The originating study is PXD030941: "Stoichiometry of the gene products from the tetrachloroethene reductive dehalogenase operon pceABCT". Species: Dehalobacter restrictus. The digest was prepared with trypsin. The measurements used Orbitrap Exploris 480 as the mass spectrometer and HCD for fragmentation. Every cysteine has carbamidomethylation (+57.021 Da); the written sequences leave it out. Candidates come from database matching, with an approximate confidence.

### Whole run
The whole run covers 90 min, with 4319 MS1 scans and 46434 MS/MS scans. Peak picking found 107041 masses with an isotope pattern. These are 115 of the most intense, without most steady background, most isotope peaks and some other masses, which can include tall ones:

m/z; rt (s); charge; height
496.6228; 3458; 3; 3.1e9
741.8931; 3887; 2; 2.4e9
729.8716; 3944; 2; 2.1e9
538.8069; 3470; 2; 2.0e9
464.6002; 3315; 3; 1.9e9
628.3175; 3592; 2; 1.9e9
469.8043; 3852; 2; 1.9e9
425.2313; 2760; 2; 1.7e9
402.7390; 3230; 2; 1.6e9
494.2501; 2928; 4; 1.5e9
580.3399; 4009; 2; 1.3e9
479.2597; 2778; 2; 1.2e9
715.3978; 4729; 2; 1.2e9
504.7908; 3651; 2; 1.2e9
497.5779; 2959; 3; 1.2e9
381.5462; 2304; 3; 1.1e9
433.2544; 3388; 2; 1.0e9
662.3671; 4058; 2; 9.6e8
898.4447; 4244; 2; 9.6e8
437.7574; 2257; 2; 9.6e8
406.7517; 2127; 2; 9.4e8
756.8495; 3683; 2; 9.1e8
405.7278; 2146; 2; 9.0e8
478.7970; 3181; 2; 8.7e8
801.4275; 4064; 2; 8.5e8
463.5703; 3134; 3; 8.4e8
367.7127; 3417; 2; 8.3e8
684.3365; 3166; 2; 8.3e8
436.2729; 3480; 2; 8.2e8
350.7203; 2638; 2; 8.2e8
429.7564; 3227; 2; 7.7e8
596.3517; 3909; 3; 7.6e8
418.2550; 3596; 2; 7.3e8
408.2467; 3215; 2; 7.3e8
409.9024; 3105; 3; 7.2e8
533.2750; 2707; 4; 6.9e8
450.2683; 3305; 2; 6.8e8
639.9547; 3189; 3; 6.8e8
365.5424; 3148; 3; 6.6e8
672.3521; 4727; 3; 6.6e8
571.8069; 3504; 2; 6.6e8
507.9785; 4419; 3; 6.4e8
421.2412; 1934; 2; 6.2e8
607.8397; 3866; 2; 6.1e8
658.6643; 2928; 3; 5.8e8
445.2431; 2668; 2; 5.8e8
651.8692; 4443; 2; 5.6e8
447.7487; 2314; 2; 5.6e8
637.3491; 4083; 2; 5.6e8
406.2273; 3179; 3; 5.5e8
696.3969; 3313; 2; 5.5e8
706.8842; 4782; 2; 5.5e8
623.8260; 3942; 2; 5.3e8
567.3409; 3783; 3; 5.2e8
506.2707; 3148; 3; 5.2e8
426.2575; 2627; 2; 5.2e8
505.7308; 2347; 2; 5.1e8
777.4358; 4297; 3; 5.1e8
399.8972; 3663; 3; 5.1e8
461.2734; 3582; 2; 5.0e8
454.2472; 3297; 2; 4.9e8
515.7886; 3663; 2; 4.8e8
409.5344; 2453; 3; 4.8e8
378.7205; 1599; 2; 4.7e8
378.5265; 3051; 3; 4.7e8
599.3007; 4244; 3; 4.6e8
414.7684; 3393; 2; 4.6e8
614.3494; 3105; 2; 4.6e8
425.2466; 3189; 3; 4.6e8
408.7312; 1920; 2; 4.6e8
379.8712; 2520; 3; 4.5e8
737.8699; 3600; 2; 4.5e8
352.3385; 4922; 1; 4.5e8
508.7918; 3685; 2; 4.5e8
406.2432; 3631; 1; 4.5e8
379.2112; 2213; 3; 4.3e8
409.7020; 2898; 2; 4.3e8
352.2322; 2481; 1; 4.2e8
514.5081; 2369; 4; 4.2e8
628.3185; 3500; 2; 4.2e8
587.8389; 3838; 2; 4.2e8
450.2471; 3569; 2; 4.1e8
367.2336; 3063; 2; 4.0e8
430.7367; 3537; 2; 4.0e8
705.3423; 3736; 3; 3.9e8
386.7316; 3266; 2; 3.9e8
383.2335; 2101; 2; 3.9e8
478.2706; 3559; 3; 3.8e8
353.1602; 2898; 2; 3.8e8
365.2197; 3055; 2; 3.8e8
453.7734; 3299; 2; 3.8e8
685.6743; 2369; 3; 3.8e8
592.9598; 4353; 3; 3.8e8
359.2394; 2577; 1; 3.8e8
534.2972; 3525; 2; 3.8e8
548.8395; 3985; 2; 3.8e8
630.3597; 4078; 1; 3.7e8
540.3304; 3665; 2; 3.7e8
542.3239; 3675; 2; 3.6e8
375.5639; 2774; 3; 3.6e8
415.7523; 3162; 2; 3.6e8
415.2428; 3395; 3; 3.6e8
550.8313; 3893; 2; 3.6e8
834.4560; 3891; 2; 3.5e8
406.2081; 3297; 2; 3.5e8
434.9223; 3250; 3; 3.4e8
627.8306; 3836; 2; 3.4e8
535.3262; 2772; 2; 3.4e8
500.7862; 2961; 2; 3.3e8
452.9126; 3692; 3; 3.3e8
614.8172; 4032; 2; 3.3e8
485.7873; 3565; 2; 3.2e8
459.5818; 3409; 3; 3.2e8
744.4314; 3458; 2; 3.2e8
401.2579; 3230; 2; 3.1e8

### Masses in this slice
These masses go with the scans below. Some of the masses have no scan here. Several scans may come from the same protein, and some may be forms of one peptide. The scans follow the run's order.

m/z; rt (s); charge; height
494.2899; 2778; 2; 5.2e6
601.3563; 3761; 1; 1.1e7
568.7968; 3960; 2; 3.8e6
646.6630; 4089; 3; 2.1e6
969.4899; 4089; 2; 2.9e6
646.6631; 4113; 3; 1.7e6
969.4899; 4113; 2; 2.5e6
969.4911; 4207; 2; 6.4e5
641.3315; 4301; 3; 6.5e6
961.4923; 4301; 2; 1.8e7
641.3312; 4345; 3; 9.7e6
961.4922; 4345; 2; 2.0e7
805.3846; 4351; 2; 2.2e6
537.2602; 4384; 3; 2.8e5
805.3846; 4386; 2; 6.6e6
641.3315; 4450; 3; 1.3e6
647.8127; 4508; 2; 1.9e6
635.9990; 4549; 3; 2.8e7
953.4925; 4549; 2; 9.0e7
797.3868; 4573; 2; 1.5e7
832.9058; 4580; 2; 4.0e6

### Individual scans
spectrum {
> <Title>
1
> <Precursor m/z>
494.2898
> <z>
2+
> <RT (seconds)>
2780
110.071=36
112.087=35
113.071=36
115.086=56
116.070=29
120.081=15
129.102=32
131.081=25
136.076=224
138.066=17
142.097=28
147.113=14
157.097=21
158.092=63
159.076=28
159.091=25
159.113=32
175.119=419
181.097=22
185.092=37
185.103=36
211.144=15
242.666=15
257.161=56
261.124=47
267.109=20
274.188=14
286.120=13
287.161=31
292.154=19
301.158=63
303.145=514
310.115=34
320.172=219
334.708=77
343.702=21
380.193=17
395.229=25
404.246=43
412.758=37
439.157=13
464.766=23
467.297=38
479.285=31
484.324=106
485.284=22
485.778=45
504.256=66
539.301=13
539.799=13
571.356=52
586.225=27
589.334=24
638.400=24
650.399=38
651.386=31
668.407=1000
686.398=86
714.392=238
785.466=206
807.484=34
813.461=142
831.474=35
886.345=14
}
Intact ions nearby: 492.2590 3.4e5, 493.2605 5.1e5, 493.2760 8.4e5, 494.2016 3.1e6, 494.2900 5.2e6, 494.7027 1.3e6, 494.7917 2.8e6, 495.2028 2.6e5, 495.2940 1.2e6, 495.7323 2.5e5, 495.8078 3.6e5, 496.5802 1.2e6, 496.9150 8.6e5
Peak annotations:
imm(R-17) 112.087
imm(Y) 136.076
internal PS-28 157.097
y(1)-17 158.092
y(1) 175.119
internal PS 185.092
internal PL 211.144
y(4)^2+ 242.666
y(2)-17 257.161
y(2) 274.188
b(5)-18^2+ 292.154
b(5)^2+ 301.158
b(2)-17 303.145
b(2) 320.172
y(6)^2+ 334.708
internal PSPL 395.229
y(7)-17^2+ 404.246
y(7)^2+ 412.758
y(4)-17 467.297
y(4) 484.324
precursor-18^2+ 485.284
precursor-17^2+ 485.778
b(4) 504.256
y(5) 571.356
y(6)-18 650.399
y(6)-17 651.386
y(6) 668.407
a(6) 686.398
b(6) 714.392
a(7) 785.466
y(7)-17 807.484
b(7) 813.461
Candidates, best first:
1) YRPSPLVR (99%)

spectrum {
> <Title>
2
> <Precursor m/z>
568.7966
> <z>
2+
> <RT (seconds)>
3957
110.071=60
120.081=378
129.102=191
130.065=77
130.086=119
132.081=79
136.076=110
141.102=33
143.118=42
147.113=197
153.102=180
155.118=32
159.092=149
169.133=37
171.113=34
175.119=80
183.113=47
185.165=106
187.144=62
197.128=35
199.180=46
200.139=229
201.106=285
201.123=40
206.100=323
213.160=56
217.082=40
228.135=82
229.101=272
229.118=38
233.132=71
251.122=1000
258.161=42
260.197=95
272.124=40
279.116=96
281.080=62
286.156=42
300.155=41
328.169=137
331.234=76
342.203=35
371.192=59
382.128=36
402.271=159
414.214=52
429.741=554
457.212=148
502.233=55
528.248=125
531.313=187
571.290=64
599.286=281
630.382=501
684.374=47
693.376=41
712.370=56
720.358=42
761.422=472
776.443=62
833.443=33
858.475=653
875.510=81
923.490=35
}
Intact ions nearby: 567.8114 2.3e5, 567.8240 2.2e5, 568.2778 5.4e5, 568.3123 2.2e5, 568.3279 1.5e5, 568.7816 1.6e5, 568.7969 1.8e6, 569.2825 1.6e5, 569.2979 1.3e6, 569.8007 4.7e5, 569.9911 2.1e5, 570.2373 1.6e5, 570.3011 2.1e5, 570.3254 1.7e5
Peak annotations:
imm(F) 120.081
y(1)-18 129.102
y(1)-17 130.086
y(1) 147.113
internal PM-28 201.106
internal VE-28 201.123
internal PM 229.101
internal VE 229.118
a(2) 251.122
y(2) 260.197
internal EAA 272.124
b(2) 279.116
internal VEA 300.155
internal PMV 328.169
y(3) 331.234
internal VEAA 371.192
y(4) 402.271
y(8)^2+ 429.741
internal PMVE 457.212
internal PMVEA 528.248
y(5) 531.313
internal PMVEAA 599.286
y(6) 630.382
y(7) 761.422
y(8) 858.475
Candidates, best first:
1) MFPMVEAALK (99%)

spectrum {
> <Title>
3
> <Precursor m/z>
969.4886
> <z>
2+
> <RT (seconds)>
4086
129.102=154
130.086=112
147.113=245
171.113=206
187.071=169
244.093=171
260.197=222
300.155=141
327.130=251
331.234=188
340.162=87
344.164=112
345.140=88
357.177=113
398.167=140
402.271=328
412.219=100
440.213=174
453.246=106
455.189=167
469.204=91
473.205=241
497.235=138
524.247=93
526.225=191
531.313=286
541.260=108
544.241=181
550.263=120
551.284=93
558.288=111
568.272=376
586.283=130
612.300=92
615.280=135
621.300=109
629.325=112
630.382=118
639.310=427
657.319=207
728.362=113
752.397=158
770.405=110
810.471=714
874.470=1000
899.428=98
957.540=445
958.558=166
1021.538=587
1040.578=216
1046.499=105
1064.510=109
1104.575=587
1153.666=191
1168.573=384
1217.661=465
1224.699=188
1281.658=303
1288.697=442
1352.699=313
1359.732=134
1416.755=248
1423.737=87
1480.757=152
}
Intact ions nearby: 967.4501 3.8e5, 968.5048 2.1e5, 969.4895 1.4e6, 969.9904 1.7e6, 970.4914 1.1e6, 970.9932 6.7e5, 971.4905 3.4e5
Against scan 2, the neutral mass is about 801.38 Da heavier. The peaks in common include that scan's y(1), y(2), y(3), y(4), y(5) and y(6).
Peak annotations:
y(1)-18 129.102
y(1)-17 130.086
y(1) 147.113
b(2) 171.113
internal GE 187.071
internal GEG 244.093
y(2) 260.197
b(3) 300.155
y(3) 331.234
internal PM[Oxidation]V 344.164
internal GEGT 345.140
b(4) 357.177
y(4) 402.271
b(5)-18 440.213
internal PM[Oxidation]VE 473.205
b(6)-18 497.235
y(5) 531.313
internal PM[Oxidation]VEA 544.241
a(7) 558.288
b(7)-18 568.272
b(7) 586.283
internal PM[Oxidation]VEAA 615.280
a(8) 629.325
y(6) 630.382
b(8)-18 639.310
b(8) 657.319
b(9)-18 752.397
b(9) 770.405
y(8)-64 810.471
y(8) 874.470
b(10)-18 899.428
y(9)-64 957.540
y(9) 1021.538
b(11)-18 1046.499
b(11) 1064.510
y(10)-64 1104.575
y(10) 1168.573
y(11)-64 1217.661
y(11) 1281.658
y(12)-64 1288.697
y(12) 1352.699
y(13)-64 1359.732
y(14)-64 1416.755
y(13) 1423.737
y(14) 1480.757
Candidates, best first:
1) LGEGTGAALM[Oxidation]FPM[Oxidation]VEAALK (99%)

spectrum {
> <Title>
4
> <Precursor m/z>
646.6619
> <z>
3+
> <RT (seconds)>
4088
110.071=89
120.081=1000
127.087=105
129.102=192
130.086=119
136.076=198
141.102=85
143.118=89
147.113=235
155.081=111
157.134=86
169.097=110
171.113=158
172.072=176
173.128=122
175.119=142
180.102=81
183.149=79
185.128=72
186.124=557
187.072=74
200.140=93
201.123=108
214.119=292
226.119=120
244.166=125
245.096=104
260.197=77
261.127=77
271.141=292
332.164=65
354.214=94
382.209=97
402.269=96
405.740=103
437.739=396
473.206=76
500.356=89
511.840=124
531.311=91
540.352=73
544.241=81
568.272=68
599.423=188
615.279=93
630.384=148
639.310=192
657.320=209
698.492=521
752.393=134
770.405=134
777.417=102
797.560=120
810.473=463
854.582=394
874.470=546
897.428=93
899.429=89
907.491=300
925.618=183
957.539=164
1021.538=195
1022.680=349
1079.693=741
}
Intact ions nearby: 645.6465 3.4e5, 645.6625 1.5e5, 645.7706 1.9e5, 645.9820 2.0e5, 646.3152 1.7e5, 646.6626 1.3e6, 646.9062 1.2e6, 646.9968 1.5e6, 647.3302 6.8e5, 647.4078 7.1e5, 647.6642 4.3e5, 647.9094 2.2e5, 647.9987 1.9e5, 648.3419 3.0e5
Same neutral mass as scan 3, in a different charge state and at about the same time. Recurring here: that scan's b(9), y(1), y(2), y(4), y(5), y(6), y(8) and y(9).
Peak annotations:
imm(F) 120.081
y(1)-18 129.102
y(1)-17 130.086
a(2) 143.118
y(1) 147.113
b(2) 171.113
y(2) 260.197
internal ALM[Oxidation] 332.164
y(4) 402.269
y(8)-64^2+ 405.740
y(8)^2+ 437.739
internal PM[Oxidation]VE 473.206
y(5) 531.311
internal PM[Oxidation]VEA 544.241
b(7)-18 568.272
internal PM[Oxidation]VEAA 615.279
y(6) 630.384
b(8)-18 639.310
b(8) 657.320
b(9)-18 752.393
b(9) 770.405
y(7) 777.417
y(8)-64 810.473
y(8) 874.470
b(10)-18 899.429
y(9)-64 957.539
y(9) 1021.538
Candidates, best first:
1) LGEGTGAALM[Oxidation]FPM[Oxidation]VEAALK (99%)
Probably mixed in: NVGPAGVVVVIIR/2 at m/z 646.91, with y(1) 175.119, b(2) 214.119, b(3) 271.141, y(4) 500.356, y(5) 599.423, y(6) 698.492, y(7) 797.560, y(8) 854.582, y(9) 925.618, y(11) 1079.693

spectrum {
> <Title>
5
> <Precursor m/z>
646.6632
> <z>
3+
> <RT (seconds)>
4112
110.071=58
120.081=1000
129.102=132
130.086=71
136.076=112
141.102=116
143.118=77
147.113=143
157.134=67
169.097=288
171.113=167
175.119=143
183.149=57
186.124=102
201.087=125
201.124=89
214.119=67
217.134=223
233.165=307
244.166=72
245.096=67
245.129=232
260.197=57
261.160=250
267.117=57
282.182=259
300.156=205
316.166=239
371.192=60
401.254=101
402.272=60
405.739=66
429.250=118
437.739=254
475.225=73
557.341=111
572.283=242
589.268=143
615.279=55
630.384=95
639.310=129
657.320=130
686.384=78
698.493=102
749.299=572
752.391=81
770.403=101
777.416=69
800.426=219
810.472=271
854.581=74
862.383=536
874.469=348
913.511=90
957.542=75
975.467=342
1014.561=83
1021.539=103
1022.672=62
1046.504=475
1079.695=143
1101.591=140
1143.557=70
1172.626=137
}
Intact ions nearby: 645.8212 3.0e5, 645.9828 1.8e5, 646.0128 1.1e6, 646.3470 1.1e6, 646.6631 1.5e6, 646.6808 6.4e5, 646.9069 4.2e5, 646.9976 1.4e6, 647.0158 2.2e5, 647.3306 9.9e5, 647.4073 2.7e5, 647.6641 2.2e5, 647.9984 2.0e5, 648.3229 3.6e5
Same precursor as scan 4 and at about the same time. Shared peaks include scan 4's y(1), y(2), y(4), y(6), y(7), y(8), y(8)^2+ and y(9).
Peak annotations:
imm(F) 120.081
y(1)-18 129.102
y(1)-17 130.086
a(2) 143.118
y(1) 147.113
b(2) 171.113
y(2) 260.197
b(3) 300.156
internal VEAA 371.192
y(4) 402.272
y(8)-64^2+ 405.739
y(8)^2+ 437.739
internal PM[Oxidation]VEAA 615.279
y(6) 630.384
b(8)-18 639.310
b(8) 657.320
b(9)-18 752.391
b(9) 770.403
y(7) 777.416
y(8)-64 810.472
y(8) 874.469
y(9)-64 957.542
y(9) 1021.539
b(11)-18 1046.504
b(12)-18 1143.557
Candidates, best first:
1) LGEGTGAALM[Oxidation]FPM[Oxidation]VEAALK (99%)
Probably mixed in: NVGPAGVVVVIIR/2 at m/z 646.91, with y(1) 175.119, b(2) 214.119, y(6) 698.493, y(8) 854.581, y(10) 1022.672, y(11) 1079.695

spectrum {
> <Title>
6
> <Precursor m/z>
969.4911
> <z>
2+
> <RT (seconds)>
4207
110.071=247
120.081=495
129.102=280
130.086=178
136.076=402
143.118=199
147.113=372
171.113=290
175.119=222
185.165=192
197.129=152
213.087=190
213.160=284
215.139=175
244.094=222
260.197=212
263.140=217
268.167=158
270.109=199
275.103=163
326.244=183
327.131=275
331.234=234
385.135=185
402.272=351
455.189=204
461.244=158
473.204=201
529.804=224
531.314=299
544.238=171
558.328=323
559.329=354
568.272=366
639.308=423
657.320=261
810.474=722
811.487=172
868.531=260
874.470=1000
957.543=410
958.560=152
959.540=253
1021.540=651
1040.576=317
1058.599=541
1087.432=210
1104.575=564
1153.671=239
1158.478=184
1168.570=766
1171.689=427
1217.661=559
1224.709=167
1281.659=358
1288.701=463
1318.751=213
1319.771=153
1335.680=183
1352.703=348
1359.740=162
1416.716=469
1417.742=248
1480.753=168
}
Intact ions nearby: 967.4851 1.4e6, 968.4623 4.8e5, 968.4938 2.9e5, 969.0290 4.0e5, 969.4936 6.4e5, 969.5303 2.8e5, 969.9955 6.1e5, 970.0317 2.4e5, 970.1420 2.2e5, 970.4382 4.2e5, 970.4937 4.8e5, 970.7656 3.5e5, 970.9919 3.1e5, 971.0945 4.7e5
Same neutral mass as scan 5, in a different charge state, but 2 min later. Shared peaks include that scan's b(2), b(8), y(1), y(2), y(4), y(8) and y(9).
Peak annotations:
imm(F) 120.081
y(1)-18 129.102
y(1)-17 130.086
a(2) 143.118
y(1) 147.113
b(2) 171.113
internal GEG 244.094
y(2) 260.197
y(3) 331.234
y(4) 402.272
internal PM[Oxidation]VE 473.204
y(5) 531.314
b(7)-18 568.272
b(8)-18 639.308
b(8) 657.320
y(8)-64 810.474
y(8) 874.470
y(9)-64 957.543
y(9) 1021.540
y(10)-64 1104.575
y(10) 1168.570
y(11)-64 1217.661
y(11) 1281.659
y(12)-64 1288.701
y(12)-17 1335.680
y(12) 1352.703
y(13)-64 1359.740
y(14) 1480.753
Candidates, best first:
1) LGEGTGAALM[Oxidation]FPM[Oxidation]VEAALK (99%)

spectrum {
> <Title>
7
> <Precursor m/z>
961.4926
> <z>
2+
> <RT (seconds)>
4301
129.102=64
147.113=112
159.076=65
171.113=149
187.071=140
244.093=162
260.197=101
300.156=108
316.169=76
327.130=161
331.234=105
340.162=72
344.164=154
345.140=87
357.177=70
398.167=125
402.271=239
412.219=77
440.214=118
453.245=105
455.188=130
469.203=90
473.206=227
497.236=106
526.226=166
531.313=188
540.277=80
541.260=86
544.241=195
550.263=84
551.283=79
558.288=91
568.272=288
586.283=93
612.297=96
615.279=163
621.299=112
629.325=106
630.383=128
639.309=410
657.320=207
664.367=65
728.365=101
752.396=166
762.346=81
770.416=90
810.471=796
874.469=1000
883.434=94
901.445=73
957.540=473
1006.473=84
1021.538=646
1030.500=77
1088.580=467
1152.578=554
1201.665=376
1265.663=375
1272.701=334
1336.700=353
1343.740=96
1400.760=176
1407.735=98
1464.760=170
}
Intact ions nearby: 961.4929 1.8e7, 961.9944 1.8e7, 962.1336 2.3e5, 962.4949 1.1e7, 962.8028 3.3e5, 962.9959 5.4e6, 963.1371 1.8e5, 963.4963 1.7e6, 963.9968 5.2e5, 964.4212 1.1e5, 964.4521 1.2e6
Against scan 3, the neutral mass is about 15.99 Da lighter. Recurring here: scan 3's y(1), y(2), y(3), y(4), y(5), y(6), y(8) and y(9). Moved by the same mass: that scan's y(10) to 1152.578, y(11) to 1265.663, y(12) to 1336.700, y(13) to 1407.735, y(14) to 1464.760.
Peak annotations:
y(1)-18 129.102
y(1) 147.113
internal GT 159.076
b(2) 171.113
internal GE 187.071
internal GEG 244.093
y(2) 260.197
b(3) 300.156
internal ALM 316.169
y(3) 331.234
internal PM[Oxidation]V 344.164
internal GEGT 345.140
b(4) 357.177
y(4) 402.271
b(5)-18 440.214
internal PM[Oxidation]VE 473.206
b(6)-18 497.236
y(5) 531.313
internal PM[Oxidation]VEA 544.241
a(7) 558.288
b(7)-18 568.272
b(7) 586.283
internal PM[Oxidation]VEAA 615.279
a(8) 629.325
y(6) 630.383
b(8)-18 639.309
b(8) 657.320
b(9)-18 752.396
y(8)-64 810.471
y(8) 874.469
b(10)-18 883.434
b(10) 901.445
y(9)-64 957.540
y(9) 1021.538
b(11)-18 1030.500
y(10)-64 1088.580
y(10) 1152.578
y(11)-64 1201.665
y(11) 1265.663
y(12)-64 1272.701
y(12) 1336.700
y(13)-64 1343.740
y(14)-64 1400.760
y(13) 1407.735
y(14) 1464.760
Candidates, best first:
1) LGEGTGAALMFPM[Oxidation]VEAALK (99%)

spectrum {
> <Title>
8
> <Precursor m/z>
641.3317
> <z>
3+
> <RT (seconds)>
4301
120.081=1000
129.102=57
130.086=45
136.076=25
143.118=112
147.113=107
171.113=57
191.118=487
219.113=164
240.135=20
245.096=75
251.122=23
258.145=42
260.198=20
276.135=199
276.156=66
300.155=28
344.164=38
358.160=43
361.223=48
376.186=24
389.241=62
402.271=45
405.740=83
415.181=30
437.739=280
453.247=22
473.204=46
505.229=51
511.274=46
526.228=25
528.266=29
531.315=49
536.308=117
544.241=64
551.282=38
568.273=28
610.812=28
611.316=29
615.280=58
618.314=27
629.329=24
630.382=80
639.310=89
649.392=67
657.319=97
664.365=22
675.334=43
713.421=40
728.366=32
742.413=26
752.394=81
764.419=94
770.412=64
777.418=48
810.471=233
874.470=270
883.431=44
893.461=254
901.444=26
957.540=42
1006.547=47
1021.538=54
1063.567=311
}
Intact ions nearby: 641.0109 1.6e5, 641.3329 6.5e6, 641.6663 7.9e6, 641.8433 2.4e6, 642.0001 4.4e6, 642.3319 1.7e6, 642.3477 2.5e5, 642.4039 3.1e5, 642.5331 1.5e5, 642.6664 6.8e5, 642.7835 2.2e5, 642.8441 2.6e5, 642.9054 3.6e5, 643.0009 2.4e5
The same neutral mass as scan 7, at another charge and at about the same time. Shared peaks include that scan's b(10), y(1), y(2), y(4), y(5), y(6), y(8) and y(9).
Peak annotations:
imm(F) 120.081
y(1)-18 129.102
y(1)-17 130.086
a(2) 143.118
y(1) 147.113
b(2) 171.113
internal PM[Oxidation] 245.096
y(2) 260.198
b(3) 300.155
internal PM[Oxidation]V 344.164
y(4) 402.271
y(8)-64^2+ 405.740
y(8)^2+ 437.739
internal PM[Oxidation]VE 473.204
y(9)^2+ 511.274
y(5) 531.315
internal PM[Oxidation]VEA 544.241
b(7)-18 568.273
internal PM[Oxidation]VEAA 615.280
a(8) 629.329
y(6) 630.382
b(8)-18 639.310
b(8) 657.319
y(7)-64 713.421
b(9)-18 752.394
y(7) 777.418
y(8)-64 810.471
y(8) 874.470
b(10)-18 883.431
b(10) 901.444
y(9)-64 957.540
y(9) 1021.538
Candidates, best first:
1) LGEGTGAALMFPM[Oxidation]VEAALK (99%)
Probably mixed in: AFGIEDIFIEK/2 at m/z 641.34, with b(2) 219.113, b(3) 276.135, y(2) 276.156, y(3) 389.241, y(4) 536.308, y(5) 649.392, y(6) 764.419, y(7) 893.461, y(8) 1006.547, y(9) 1063.567

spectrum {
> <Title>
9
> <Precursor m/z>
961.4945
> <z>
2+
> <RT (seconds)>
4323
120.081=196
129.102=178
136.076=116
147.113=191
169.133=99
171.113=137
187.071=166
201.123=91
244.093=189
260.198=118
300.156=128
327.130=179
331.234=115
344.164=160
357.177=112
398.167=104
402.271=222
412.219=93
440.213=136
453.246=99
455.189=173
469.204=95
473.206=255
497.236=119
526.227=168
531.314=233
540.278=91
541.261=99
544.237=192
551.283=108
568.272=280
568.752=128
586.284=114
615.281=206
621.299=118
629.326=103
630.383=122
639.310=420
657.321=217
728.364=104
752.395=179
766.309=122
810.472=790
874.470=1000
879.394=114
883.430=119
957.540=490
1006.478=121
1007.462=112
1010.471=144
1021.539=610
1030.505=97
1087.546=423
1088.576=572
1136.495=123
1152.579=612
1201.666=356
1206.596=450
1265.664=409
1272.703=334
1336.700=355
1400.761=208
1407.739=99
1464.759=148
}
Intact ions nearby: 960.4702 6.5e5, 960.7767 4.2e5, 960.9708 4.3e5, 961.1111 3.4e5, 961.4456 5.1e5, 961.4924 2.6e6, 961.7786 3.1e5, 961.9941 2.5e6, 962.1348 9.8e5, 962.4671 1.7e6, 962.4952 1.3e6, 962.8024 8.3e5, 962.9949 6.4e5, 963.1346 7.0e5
The same neutral mass as scan 8, in a different charge state and at about the same time. Shared peaks include that scan's b(8), y(1), y(2), y(4), y(5), y(6), y(8) and y(9).
Peak annotations:
imm(F) 120.081
y(1)-18 129.102
y(1) 147.113
b(2) 171.113
internal GE 187.071
internal GEG 244.093
y(2) 260.198
b(3) 300.156
y(3) 331.234
internal PM[Oxidation]V 344.164
b(4) 357.177
y(4) 402.271
b(5)-18 440.213
internal PM[Oxidation]VE 473.206
b(6)-18 497.236
y(5) 531.314
b(7)-18 568.272
b(7) 586.284
internal PM[Oxidation]VEAA 615.281
a(8) 629.326
y(6) 630.383
b(8)-18 639.310
b(8) 657.321
b(9)-18 752.395
y(8)-64 810.472
y(8) 874.470
b(10)-18 883.430
y(9)-64 957.540
y(9) 1021.539
b(11)-18 1030.505
y(10)-64 1088.576
y(10) 1152.579
y(11)-64 1201.666
y(11) 1265.664
y(12)-64 1272.703
y(12) 1336.700
y(14)-64 1400.761
y(13) 1407.739
y(14) 1464.759
Candidates, best first:
1) LGEGTGAALMFPM[Oxidation]VEAALK (99%)

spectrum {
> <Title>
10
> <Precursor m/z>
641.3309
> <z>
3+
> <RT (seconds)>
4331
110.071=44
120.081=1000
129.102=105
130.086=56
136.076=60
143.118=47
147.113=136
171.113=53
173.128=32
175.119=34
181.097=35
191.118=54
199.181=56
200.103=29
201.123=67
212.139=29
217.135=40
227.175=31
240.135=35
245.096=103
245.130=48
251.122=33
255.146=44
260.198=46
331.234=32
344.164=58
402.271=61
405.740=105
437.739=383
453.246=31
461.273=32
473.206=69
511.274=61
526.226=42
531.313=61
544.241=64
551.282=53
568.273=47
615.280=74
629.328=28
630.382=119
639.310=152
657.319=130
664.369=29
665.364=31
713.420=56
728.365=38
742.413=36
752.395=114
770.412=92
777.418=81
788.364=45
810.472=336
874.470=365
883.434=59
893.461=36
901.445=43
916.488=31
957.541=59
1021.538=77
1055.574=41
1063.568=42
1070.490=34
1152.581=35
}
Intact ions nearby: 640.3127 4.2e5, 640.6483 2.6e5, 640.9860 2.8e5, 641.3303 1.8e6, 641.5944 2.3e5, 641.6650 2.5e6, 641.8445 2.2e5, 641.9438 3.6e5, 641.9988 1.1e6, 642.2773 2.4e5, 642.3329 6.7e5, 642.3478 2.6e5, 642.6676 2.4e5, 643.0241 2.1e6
The same neutral mass as scan 7, at another charge and at about the same time. Shared peaks include that scan's y(2), y(3), y(4), y(5), y(6), y(8), y(9) and y(10).
Peak annotations:
imm(F) 120.081
y(1)-18 129.102
y(1)-17 130.086
a(2) 143.118
y(1) 147.113
b(2) 171.113
internal GAA 200.103
internal LM-28 217.135
internal PM[Oxidation] 245.096
internal LM 245.130
y(2) 260.198
y(3) 331.234
internal PM[Oxidation]V 344.164
y(4) 402.271
y(8)-64^2+ 405.740
y(8)^2+ 437.739
internal PM[Oxidation]VE 473.206
y(9)^2+ 511.274
y(5) 531.313
internal PM[Oxidation]VEA 544.241
b(7)-18 568.273
internal PM[Oxidation]VEAA 615.280
a(8) 629.328
y(6) 630.382
b(8)-18 639.310
b(8) 657.319
y(7)-64 713.420
a(9) 742.413
b(9)-18 752.395
b(9) 770.412
y(7) 777.418
y(8)-64 810.472
y(8) 874.470
b(10)-18 883.434
b(10) 901.445
y(9)-64 957.541
y(9) 1021.538
y(10) 1152.581
Candidates, best first:
1) LGEGTGAALMFPM[Oxidation]VEAALK (99%)

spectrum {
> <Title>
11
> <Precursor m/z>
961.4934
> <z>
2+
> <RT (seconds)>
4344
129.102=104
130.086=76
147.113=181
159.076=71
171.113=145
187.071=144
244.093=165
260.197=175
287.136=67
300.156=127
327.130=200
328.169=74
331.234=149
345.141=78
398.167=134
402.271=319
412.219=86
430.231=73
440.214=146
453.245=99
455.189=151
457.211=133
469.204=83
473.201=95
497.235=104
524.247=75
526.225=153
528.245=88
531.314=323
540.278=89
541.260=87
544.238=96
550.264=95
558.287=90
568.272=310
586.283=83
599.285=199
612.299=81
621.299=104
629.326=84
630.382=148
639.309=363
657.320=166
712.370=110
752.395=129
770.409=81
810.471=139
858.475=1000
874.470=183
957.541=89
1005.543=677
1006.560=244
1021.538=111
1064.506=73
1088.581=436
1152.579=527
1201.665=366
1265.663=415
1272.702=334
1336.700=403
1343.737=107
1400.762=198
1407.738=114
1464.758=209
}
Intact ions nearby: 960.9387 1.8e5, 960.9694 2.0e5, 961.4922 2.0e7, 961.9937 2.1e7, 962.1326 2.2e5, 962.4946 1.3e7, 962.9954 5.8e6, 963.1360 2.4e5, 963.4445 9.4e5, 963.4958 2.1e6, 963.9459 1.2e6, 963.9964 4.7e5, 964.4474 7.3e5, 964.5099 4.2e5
The same neutral mass as scan 8, at another charge. A modification may sit on another residue here, which would move the fragments between the two sites. Recurring here: scan 8's b(2), b(3), b(8), y(1), y(2), y(4), y(5) and y(6).
Peak annotations:
y(1)-18 129.102
y(1)-17 130.086
y(1) 147.113
internal GT 159.076
b(2) 171.113
internal GE 187.071
internal GEG 244.093
y(2) 260.197
internal GTGA 287.136
b(3) 300.156
internal PMV 328.169
y(3) 331.234
internal GEGT 345.141
y(4) 402.271
b(5)-18 440.214
internal PMVE 457.211
b(6)-18 497.235
internal PMVEA 528.245
y(5) 531.314
a(7) 558.287
b(7)-18 568.272
b(7) 586.283
internal PMVEAA 599.285
a(8) 629.326
y(6) 630.382
b(8)-18 639.309
b(8) 657.320
b(9)-18 752.395
b(9) 770.409
y(8) 858.475
y(9) 1005.543
b(11) 1064.506
y(10)-64 1088.581
y(10) 1152.579
y(11)-64 1201.665
y(11) 1265.663
y(12)-64 1272.702
y(12) 1336.700
y(13)-64 1343.737
y(14)-64 1400.762
y(13) 1407.738
y(14) 1464.758
Candidates, best first:
1) LGEGTGAALM[Oxidation]FPMVEAALK (98%)

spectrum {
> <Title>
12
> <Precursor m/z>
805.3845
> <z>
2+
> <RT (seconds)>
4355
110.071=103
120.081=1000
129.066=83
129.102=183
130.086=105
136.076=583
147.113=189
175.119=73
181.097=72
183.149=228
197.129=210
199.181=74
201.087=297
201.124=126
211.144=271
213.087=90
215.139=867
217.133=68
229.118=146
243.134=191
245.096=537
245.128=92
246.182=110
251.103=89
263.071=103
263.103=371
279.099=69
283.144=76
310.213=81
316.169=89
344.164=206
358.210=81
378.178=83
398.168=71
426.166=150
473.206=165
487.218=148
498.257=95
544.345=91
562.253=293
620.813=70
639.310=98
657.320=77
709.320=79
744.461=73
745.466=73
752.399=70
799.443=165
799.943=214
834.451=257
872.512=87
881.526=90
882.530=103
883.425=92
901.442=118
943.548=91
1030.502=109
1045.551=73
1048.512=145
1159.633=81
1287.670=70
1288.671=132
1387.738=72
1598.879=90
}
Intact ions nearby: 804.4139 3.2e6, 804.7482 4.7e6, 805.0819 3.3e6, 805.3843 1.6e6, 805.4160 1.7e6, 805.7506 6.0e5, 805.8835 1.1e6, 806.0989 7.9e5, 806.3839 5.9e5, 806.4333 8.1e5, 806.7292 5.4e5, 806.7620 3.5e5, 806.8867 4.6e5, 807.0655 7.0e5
Relative to scan 7, this peptide measures about 312.22 Da lighter. The peaks in common include that scan's b(8) and b(10). Shifted by that mass: scan 7's y(8) to 562.253 (y(5) here), y(9) to 709.320 (y(6) here).
Peak annotations:
imm(F) 120.081
y(2)-18 201.087
internal ALM 316.169
internal PM[Oxidation]V 344.164
internal PM[Oxidation]VE 473.206
y(5)-64 498.257
y(5) 562.253
b(8)-18 639.310
b(8) 657.320
y(6) 709.320
b(9)-18 752.399
b(10)-18 883.425
b(10) 901.442
b(11)-18 1030.502
b(11) 1048.512
Candidates, best first:
1) LGEGTGAALMFPM[Oxidation]VEA (60%)
2) other (40%)

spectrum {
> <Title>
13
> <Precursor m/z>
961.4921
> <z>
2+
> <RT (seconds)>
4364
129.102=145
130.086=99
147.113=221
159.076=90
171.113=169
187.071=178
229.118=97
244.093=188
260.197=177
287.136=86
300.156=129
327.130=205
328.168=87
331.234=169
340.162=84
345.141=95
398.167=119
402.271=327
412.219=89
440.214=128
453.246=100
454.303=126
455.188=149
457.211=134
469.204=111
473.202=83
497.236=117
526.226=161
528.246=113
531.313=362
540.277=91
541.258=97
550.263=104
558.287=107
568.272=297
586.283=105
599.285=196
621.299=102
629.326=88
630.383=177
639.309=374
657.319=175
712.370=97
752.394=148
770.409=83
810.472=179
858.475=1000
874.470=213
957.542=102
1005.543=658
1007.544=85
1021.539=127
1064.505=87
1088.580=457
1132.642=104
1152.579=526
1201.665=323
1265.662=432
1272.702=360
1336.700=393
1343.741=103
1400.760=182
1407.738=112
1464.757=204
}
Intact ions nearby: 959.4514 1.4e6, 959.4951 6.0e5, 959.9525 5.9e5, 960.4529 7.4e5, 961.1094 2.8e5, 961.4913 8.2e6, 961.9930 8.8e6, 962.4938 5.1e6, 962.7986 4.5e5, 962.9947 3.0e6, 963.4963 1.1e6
Same precursor as scan 7. A modification may sit on another residue here, which would move the fragments between the two sites. Recurring here: scan 7's y(4), y(5), y(6), y(10), y(11), y(12), y(13) and y(14).
Peak annotations:
y(1)-18 129.102
y(1)-17 130.086
y(1) 147.113
internal GT 159.076
b(2) 171.113
internal GE 187.071
internal VE 229.118
internal GEG 244.093
y(2) 260.197
internal GTGA 287.136
b(3) 300.156
internal PMV 328.168
y(3) 331.234
internal GEGT 345.141
y(4) 402.271
b(5)-18 440.214
internal PMVE 457.211
b(6)-18 497.236
internal PMVEA 528.246
y(5) 531.313
a(7) 558.287
b(7)-18 568.272
b(7) 586.283
internal PMVEAA 599.285
a(8) 629.326
y(6) 630.383
b(8)-18 639.309
b(8) 657.319
b(9)-18 752.394
b(9) 770.409
y(8) 858.475
y(9) 1005.543
b(11) 1064.505
y(10)-64 1088.580
y(10) 1152.579
y(11)-64 1201.665
y(11) 1265.662
y(12)-64 1272.702
y(12) 1336.700
y(13)-64 1343.741
y(14)-64 1400.760
y(13) 1407.738
y(14) 1464.757
Candidates, best first:
1) LGEGTGAALM[Oxidation]FPMVEAALK (98%)

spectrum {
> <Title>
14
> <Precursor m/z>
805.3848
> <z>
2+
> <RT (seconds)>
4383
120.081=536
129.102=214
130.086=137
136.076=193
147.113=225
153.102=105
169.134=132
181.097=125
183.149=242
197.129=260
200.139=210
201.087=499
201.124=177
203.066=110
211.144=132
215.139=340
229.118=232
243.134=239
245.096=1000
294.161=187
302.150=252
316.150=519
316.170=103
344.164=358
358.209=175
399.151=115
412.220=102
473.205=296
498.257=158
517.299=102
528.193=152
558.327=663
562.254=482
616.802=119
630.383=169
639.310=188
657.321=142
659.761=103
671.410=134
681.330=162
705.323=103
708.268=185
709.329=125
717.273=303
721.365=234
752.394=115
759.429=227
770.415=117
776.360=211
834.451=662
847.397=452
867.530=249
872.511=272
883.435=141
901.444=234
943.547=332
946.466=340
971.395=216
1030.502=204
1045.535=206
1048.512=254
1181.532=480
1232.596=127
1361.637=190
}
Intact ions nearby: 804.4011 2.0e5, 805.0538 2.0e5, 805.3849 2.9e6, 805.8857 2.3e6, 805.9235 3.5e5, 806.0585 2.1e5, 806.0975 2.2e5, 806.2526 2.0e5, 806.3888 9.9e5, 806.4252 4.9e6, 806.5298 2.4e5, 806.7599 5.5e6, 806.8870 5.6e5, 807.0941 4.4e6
Compared with scan 7, the neutral mass is about 312.22 Da lighter. Shared peaks include scan 7's b(8) and b(10). Moved by the same mass: scan 7's y(8) to 562.254 (y(5) here), y(9) to 709.329 (y(6) here).
Peak annotations:
imm(F) 120.081
b(2)-18 153.102
y(2)-18 201.087
y(5)-64 498.257
y(5) 562.254
b(8)-18 639.310
b(8) 657.321
y(6) 709.329
b(9)-18 752.394
y(7)-64 776.360
b(10)-18 883.435
b(10) 901.444
b(11)-18 1030.502
b(11) 1048.512
Candidates, best first:
1) LGEGTGAALMFPM[Oxidation]VEA (90%)

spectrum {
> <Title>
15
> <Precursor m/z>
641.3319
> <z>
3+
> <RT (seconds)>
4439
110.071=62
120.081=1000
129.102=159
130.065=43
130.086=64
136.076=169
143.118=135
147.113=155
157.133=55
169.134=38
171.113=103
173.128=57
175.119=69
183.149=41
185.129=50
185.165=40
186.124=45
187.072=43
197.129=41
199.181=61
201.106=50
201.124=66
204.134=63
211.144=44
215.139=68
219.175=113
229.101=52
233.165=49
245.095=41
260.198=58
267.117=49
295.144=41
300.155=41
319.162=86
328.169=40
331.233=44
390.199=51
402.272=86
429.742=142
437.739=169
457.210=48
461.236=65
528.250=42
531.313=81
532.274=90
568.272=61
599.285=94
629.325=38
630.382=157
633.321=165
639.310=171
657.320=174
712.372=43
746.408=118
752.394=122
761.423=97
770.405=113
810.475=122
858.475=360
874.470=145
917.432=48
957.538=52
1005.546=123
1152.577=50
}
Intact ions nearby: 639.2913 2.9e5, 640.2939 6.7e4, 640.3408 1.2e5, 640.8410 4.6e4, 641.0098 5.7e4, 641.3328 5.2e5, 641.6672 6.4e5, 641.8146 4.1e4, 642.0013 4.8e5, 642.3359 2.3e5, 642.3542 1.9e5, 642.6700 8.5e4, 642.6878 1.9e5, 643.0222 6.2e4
Same neutral mass as scan 9, at another charge, but 2 min later. A modification may sit on another residue here, which would move the fragments between the two sites. The peaks in common include scan 9's b(8), y(1), y(2), y(3), y(4), y(5), y(6) and y(10).
Peak annotations:
imm(F) 120.081
y(1)-18 129.102
y(1)-17 130.086
a(2) 143.118
y(1) 147.113
internal AL-28 157.133
b(2) 171.113
internal AL 185.129
internal GE 187.072
internal PM-28 201.106
internal PM 229.101
y(2) 260.198
b(3) 300.155
internal PMV 328.169
y(3) 331.233
y(4) 402.272
y(8)^2+ 429.742
internal PMVE 457.210
internal PMVEA 528.250
y(5) 531.313
b(7)-18 568.272
internal PMVEAA 599.285
a(8) 629.325
y(6) 630.382
b(8)-18 639.310
b(8) 657.320
b(9)-18 752.394
y(7) 761.423
b(9) 770.405
y(8) 858.475
b(10) 917.432
y(9) 1005.546
y(10) 1152.577
Candidates, best first:
1) LGEGTGAALM[Oxidation]FPMVEAALK (99%)

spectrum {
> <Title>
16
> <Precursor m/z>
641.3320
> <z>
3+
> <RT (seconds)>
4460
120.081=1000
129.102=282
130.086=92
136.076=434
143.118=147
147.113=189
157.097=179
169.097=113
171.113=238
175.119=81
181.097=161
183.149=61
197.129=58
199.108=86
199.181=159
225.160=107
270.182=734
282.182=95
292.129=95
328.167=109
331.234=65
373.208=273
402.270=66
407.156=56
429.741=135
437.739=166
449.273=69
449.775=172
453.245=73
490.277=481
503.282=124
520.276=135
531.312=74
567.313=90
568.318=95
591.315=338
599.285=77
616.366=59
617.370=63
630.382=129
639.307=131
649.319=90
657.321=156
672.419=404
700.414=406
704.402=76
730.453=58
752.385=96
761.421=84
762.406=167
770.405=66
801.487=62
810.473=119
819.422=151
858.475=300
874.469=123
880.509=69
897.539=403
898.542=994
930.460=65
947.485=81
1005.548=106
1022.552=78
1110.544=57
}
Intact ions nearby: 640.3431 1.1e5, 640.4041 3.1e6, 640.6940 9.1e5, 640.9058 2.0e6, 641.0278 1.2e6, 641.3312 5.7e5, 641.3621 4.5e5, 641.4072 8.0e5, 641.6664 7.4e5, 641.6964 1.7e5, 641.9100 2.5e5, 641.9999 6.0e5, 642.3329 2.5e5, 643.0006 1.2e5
Same neutral mass as scan 9, at another charge, but 2 min later. A modification may sit on another residue here, which would move the fragments between the two sites. Recurring here: scan 9's b(2), b(8), y(1), y(3), y(4), y(5) and y(6).
Peak annotations:
imm(F) 120.081
y(1)-18 129.102
y(1)-17 130.086
a(2) 143.118
y(1) 147.113
b(2) 171.113
internal PMV 328.167
y(3) 331.234
y(4) 402.270
y(8)^2+ 429.741
y(5) 531.312
internal PMVEAA 599.285
y(6) 630.382
b(8)-18 639.307
b(8) 657.321
y(7) 761.421
b(9) 770.405
y(8) 858.475
y(9) 1005.548
Candidates, best first:
1) LGEGTGAALM[Oxidation]FPMVEAALK (99%)
Probably mixed in: RFSVPIPTFIIEFPEK/3 at m/z 640.69, with y(3) 373.208, b(4) 490.277, y(4) 520.276, y(5) 649.319, b(6) 700.414, y(6) 762.406, y(8) 1022.552

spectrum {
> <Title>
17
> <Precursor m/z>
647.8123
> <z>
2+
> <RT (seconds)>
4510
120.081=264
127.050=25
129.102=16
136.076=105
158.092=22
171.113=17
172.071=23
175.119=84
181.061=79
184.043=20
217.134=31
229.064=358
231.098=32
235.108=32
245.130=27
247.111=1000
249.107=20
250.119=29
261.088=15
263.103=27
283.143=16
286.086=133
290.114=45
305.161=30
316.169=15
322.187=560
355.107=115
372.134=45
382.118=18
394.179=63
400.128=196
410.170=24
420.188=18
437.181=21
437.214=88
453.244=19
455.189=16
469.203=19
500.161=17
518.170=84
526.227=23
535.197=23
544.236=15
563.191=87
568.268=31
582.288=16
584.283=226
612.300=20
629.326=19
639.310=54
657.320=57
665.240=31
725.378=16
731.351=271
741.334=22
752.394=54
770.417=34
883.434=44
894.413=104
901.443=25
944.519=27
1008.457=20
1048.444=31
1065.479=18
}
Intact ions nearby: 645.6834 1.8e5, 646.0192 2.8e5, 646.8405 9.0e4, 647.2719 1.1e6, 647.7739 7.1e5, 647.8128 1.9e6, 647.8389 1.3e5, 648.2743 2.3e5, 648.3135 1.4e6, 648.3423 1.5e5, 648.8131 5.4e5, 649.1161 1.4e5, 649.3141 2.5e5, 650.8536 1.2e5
Compared with scan 14, this peptide measures about 315.14 Da lighter. The peaks in common include scan 14's b(8) and b(10). Shifted by that mass: scan 14's y(5) to 247.111 (y(2) here), y(6) to 394.179 (y(3) here).
Peak annotations:
imm(F) 120.081
b(2) 171.113
y(2) 247.111
internal ALM 316.169
y(3) 394.179
b(7)-18 568.268
a(8) 629.326
b(8) 657.320
b(9)-18 752.394
b(10)-18 883.434
b(10) 901.443
Candidates, best first:
1) LGEGTGAALMFPM (85%)
2) other (15%)

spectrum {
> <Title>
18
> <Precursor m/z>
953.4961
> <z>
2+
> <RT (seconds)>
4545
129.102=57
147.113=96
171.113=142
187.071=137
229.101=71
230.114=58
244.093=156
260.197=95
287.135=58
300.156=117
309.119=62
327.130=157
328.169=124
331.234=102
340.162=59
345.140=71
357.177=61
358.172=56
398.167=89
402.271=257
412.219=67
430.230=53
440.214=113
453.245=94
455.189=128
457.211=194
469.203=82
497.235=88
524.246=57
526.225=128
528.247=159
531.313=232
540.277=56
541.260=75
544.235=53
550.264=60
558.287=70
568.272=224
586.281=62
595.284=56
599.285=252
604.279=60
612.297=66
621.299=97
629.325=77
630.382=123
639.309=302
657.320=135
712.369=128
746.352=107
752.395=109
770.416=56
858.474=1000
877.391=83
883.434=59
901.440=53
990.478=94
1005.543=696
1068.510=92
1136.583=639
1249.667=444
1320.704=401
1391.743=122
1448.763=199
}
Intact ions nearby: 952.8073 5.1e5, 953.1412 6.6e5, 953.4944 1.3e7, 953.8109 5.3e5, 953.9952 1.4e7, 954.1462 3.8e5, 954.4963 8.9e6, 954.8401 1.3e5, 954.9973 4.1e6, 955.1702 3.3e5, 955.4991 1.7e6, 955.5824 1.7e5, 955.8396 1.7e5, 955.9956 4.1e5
Against scan 13, the neutral mass is about 15.99 Da lighter. Recurring here: that scan's y(1), y(2), y(3), y(4), y(5), y(6), y(8) and y(9). Moved by the same mass: scan 13's y(10) to 1136.583, y(11) to 1249.667, y(12) to 1320.704, y(13) to 1391.743, y(14) to 1448.763.
Peak annotations:
y(1)-18 129.102
y(1) 147.113
b(2) 171.113
internal GE 187.071
internal PM 229.101
internal TGA 230.114
internal GEG 244.093
y(2) 260.197
internal GTGA 287.135
b(3) 300.156
internal PMV 328.169
y(3) 331.234
internal GEGT 345.140
b(4) 357.177
y(4) 402.271
b(5)-18 440.214
internal PMVE 457.211
b(6)-18 497.235
internal PMVEA 528.247
y(5) 531.313
a(7) 558.287
b(7)-18 568.272
b(7) 586.281
internal PMVEAA 599.285
a(8) 629.325
y(6) 630.382
b(8)-18 639.309
b(8) 657.320
b(9)-18 752.395
y(8) 858.474
b(10)-18 883.434
b(10) 901.440
y(9) 1005.543
y(10) 1136.583
y(11) 1249.667
y(12) 1320.704
y(13) 1391.743
y(14) 1448.763
Candidates, best first:
1) LGEGTGAALMFPMVEAALK (99%)

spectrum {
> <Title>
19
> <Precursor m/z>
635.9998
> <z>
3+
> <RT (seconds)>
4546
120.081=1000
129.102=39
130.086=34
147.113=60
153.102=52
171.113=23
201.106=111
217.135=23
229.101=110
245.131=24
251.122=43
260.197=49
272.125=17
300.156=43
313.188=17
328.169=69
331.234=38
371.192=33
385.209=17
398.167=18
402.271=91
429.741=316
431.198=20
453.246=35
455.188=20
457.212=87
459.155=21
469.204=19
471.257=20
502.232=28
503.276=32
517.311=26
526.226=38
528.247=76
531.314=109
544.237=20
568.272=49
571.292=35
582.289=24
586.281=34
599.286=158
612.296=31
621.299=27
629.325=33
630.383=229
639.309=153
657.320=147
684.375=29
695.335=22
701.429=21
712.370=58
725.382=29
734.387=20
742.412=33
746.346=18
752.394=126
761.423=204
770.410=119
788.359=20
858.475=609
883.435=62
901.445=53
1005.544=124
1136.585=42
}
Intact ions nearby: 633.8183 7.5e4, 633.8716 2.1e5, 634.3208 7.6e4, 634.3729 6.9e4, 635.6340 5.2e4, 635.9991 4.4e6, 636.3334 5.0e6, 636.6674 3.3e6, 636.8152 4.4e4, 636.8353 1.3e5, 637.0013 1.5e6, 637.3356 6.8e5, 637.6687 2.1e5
The same neutral mass as scan 18, at another charge and at about the same time. The peaks in common include scan 18's y(2), y(3), y(4), y(5), y(6), y(8), y(9) and y(10).
Peak annotations:
imm(F) 120.081
y(1)-18 129.102
y(1)-17 130.086
y(1) 147.113
b(2)-18 153.102
b(2) 171.113
internal PM-28 201.106
internal PM 229.101
internal LM 245.131
y(2) 260.197
internal EAA 272.125
b(3) 300.156
internal GAAL 313.188
internal PMV 328.169
y(3) 331.234
internal VEAA 371.192
internal EAAL 385.209
y(4) 402.271
y(8)^2+ 429.741
internal MVEA 431.198
internal PMVE 457.212
y(9)^2+ 503.276
internal PMVEA 528.247
y(5) 531.314
b(7)-18 568.272
b(7) 586.281
internal PMVEAA 599.286
a(8) 629.325
y(6) 630.383
b(8)-18 639.309
b(8) 657.320
a(9) 742.412
b(9)-18 752.394
y(7) 761.423
b(9) 770.410
y(8) 858.475
b(10)-18 883.435
b(10) 901.445
y(9) 1005.544
y(10) 1136.585
Candidates, best first:
1) LGEGTGAALMFPMVEAALK (99%)

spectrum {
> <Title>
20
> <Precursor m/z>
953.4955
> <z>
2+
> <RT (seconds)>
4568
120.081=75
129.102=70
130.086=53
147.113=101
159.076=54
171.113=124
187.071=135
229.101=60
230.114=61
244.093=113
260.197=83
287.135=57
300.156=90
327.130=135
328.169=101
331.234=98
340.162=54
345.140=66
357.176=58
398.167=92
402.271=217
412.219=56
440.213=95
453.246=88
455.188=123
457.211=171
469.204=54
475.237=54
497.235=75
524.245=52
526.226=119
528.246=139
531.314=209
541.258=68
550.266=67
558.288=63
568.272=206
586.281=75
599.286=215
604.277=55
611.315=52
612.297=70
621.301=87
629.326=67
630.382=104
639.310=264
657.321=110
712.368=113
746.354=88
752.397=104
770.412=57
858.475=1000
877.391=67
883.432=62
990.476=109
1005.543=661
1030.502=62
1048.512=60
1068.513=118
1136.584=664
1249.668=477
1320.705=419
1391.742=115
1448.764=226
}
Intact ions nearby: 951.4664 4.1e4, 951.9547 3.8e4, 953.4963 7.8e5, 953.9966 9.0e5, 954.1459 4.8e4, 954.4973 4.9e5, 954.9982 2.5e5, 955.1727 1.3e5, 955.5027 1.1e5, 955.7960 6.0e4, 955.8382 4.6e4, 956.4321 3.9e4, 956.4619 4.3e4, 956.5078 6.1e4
The same neutral mass as scan 19, in a different charge state and at about the same time. Recurring here: scan 19's y(2), y(3), y(4), y(5), y(6), y(8), y(9) and y(10).
Peak annotations:
imm(F) 120.081
y(1)-18 129.102
y(1)-17 130.086
y(1) 147.113
internal GT 159.076
b(2) 171.113
internal GE 187.071
internal PM 229.101
internal TGA 230.114
internal GEG 244.093
y(2) 260.197
internal GTGA 287.135
b(3) 300.156
internal PMV 328.169
y(3) 331.234
internal GEGT 345.140
b(4) 357.176
y(4) 402.271
b(5)-18 440.213
internal PMVE 457.211
internal FPMV 475.237
b(6)-18 497.235
internal PMVEA 528.246
y(5) 531.314
a(7) 558.288
b(7)-18 568.272
b(7) 586.281
internal PMVEAA 599.286
a(8) 629.326
y(6) 630.382
b(8)-18 639.310
b(8) 657.321
b(9)-18 752.397
y(8) 858.475
b(10)-18 883.432
y(9) 1005.543
b(11)-18 1030.502
b(11) 1048.512
y(10) 1136.584
y(11) 1249.668
y(12) 1320.705
y(13) 1391.742
y(14) 1448.764
Candidates, best first:
1) LGEGTGAALMFPMVEAALK (99%)

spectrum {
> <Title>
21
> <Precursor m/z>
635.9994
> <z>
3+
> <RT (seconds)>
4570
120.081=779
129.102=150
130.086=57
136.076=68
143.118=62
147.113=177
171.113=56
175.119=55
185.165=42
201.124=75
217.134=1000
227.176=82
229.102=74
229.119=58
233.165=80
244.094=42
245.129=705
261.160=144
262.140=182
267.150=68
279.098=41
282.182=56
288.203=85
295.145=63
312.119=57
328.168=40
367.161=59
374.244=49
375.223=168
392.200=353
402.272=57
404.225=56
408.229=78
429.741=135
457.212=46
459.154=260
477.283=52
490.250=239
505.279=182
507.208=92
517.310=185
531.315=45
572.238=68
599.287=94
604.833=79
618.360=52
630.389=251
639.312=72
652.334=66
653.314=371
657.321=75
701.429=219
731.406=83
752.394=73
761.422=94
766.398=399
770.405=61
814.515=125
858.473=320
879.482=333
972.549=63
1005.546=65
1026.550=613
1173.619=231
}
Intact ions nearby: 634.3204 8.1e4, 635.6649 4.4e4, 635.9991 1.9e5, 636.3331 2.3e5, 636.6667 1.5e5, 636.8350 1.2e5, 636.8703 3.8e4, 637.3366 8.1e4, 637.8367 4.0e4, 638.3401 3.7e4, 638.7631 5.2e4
Same neutral mass as scan 20, in a different charge state and at about the same time. Shared peaks include scan 20's b(2), b(8), y(1), y(4), y(5), y(6), y(8) and y(9).
Peak annotations:
imm(F) 120.081
y(1)-18 129.102
y(1)-17 130.086
a(2) 143.118
y(1) 147.113
b(2) 171.113
internal GEG 244.094
internal PMV 328.168
internal LMF 392.200
y(4) 402.272
y(8)^2+ 429.741
internal PMVE 457.212
internal MFPM 507.208
y(5) 531.315
internal PMVEAA 599.287
y(6) 630.389
b(8)-18 639.312
b(8) 657.321
b(9)-18 752.394
y(7) 761.422
y(15)-18^2+ 766.398
b(9) 770.405
y(8) 858.473
y(9) 1005.546
Candidates, best first:
1) LGEGTGAALMFPMVEAALK (99%)

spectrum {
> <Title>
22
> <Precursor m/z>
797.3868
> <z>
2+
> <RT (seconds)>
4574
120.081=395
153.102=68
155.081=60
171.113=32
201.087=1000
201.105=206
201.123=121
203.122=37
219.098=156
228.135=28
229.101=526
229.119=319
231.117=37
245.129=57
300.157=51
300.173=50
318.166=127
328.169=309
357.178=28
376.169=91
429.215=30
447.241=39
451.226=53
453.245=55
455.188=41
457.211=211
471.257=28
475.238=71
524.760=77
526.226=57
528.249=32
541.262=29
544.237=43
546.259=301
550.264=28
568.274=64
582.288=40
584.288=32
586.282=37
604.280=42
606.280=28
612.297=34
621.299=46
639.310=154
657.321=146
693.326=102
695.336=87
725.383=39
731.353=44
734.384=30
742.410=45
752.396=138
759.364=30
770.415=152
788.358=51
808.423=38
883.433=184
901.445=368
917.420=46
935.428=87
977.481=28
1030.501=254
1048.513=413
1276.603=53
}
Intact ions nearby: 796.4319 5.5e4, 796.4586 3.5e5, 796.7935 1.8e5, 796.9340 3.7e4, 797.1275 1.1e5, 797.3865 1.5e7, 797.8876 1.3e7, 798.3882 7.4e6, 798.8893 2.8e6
Relative to scan 14, the neutral mass is about 16.00 Da lighter. Shared peaks include scan 14's b(8), b(10) and b(11). Moved by the same mass: scan 14's y(5) to 546.259, y(6) to 693.326.
Peak annotations:
imm(F) 120.081
b(2)-18 153.102
b(2) 171.113
y(2)-18 201.087
internal PM-28 201.105
internal VE-28 201.123
internal MV-28 203.122
y(2) 219.098
internal PM 229.101
internal VE 229.119
internal MV 231.117
internal FP 245.129
b(3) 300.157
y(3) 318.166
internal PMV 328.169
b(4) 357.178
internal MFP 376.169
internal PMVE 457.211
internal FPMV 475.238
y(5)-18 528.249
y(5) 546.259
b(7)-18 568.274
b(7) 586.282
b(8)-18 639.310
b(8) 657.321
y(6) 693.326
b(9)-18 752.396
b(10)-18 883.433
b(10) 901.445
b(11)-18 1030.501
b(11) 1048.513
b(13) 1276.603
Candidates, best first:
1) LGEGTGAALMFPMVEA (99%)

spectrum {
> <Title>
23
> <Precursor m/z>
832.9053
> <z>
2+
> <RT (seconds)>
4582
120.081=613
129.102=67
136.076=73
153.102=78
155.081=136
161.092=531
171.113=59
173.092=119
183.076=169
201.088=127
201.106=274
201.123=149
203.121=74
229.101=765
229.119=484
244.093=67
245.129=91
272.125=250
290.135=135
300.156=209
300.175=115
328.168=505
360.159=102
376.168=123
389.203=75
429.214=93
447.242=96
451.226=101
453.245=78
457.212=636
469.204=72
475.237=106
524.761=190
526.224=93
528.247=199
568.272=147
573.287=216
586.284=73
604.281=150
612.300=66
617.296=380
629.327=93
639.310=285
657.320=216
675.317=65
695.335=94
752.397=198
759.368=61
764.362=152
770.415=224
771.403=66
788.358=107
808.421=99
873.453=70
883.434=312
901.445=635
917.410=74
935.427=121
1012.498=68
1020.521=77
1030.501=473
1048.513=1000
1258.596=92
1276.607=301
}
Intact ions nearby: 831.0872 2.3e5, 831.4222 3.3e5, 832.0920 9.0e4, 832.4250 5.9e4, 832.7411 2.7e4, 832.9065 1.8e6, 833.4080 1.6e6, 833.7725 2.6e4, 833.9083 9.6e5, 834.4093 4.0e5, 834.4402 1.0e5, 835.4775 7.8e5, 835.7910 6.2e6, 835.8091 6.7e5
Compared with scan 22, this peptide measures about 71.04 Da heavier. Recurring here: that scan's b(2), b(3), b(7), b(8), b(10), b(11) and b(13). Shifted by that mass: that scan's y(2) to 290.135 (y(3) here), y(3) to 389.203 (y(4) here), y(5) to 617.296 (y(6) here), y(6) to 764.362 (y(7) here).
Peak annotations:
imm(F) 120.081
b(2)-18 153.102
y(2) 161.092
b(2) 171.113
internal EA-28 173.092
internal EA-18 183.076
internal EA 201.088
internal PM-28 201.106
internal VE-28 201.123
internal PM 229.101
internal VE 229.119
internal GEG 244.093
internal FP 245.129
y(3)-18 272.125
y(3) 290.135
b(3) 300.156
internal PMV 328.168
internal MVE 360.159
internal MFP 376.168
y(4) 389.203
internal PMVE 457.212
internal FPMV 475.237
internal PMVEA 528.247
b(7)-18 568.272
b(7) 586.284
y(6) 617.296
a(8) 629.327
b(8)-18 639.310
b(8) 657.320
b(9)-18 752.397
y(7) 764.362
a(10) 873.453
b(10)-18 883.434
b(10) 901.445
a(11) 1020.521
b(11)-18 1030.501
b(11) 1048.513
b(13)-18 1258.596
b(13) 1276.607
Candidates, best first:
1) LGEGTGAALMFPMVEAA (99%)

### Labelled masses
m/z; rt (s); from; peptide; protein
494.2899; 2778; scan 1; YRPSPLVR; -
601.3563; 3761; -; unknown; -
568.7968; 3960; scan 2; MFPMVEAALK; cobT
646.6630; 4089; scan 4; LGEGTGAALM[Oxidation]FPM[Oxidation]VEAALK; cobT
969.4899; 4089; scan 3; LGEGTGAALM[Oxidation]FPM[Oxidation]VEAALK; cobT
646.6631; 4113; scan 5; LGEGTGAALM[Oxidation]FPM[Oxidation]VEAALK; cobT
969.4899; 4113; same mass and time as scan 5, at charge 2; LGEGTGAALM[Oxidation]FPM[Oxidation]VEAALK; cobT
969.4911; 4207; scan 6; LGEGTGAALM[Oxidation]FPM[Oxidation]VEAALK; cobT
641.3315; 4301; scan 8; LGEGTGAALMFPM[Oxidation]VEAALK; cobT
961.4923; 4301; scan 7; LGEGTGAALMFPM[Oxidation]VEAALK; cobT
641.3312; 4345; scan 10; LGEGTGAALMFPM[Oxidation]VEAALK; cobT
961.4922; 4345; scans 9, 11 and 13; LGEGTGAALMFPM[Oxidation]VEAALK; cobT
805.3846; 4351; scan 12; LGEGTGAALMFPM[Oxidation]VEA (uncertain); cobT, if the peptide is right
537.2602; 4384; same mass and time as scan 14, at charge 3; LGEGTGAALMFPM[Oxidation]VEA; cobT
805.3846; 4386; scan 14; LGEGTGAALMFPM[Oxidation]VEA; cobT
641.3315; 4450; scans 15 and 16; LGEGTGAALM[Oxidation]FPMVEAALK; cobT
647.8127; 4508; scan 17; LGEGTGAALMFPM; cobT
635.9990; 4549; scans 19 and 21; LGEGTGAALMFPMVEAALK; cobT
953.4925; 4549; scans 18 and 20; LGEGTGAALMFPMVEAALK; cobT
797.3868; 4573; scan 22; LGEGTGAALMFPMVEA; cobT
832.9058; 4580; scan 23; LGEGTGAALMFPMVEAA; cobT

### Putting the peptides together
- Scans 2, 3, 4, 5, 6, 7, 8, 9, 10, 11, 13, 14, 15, 16, 17, 18, 19, 20, 21, 22 and 23: 5 peptides of Nicotinate-nucleotide--dimethylbenzimidazole phosphoribosyltransferase (cobT, A0A857DIK5). These scans cover residues 336-354 of its 372 residues. Scan 12 may belong here too.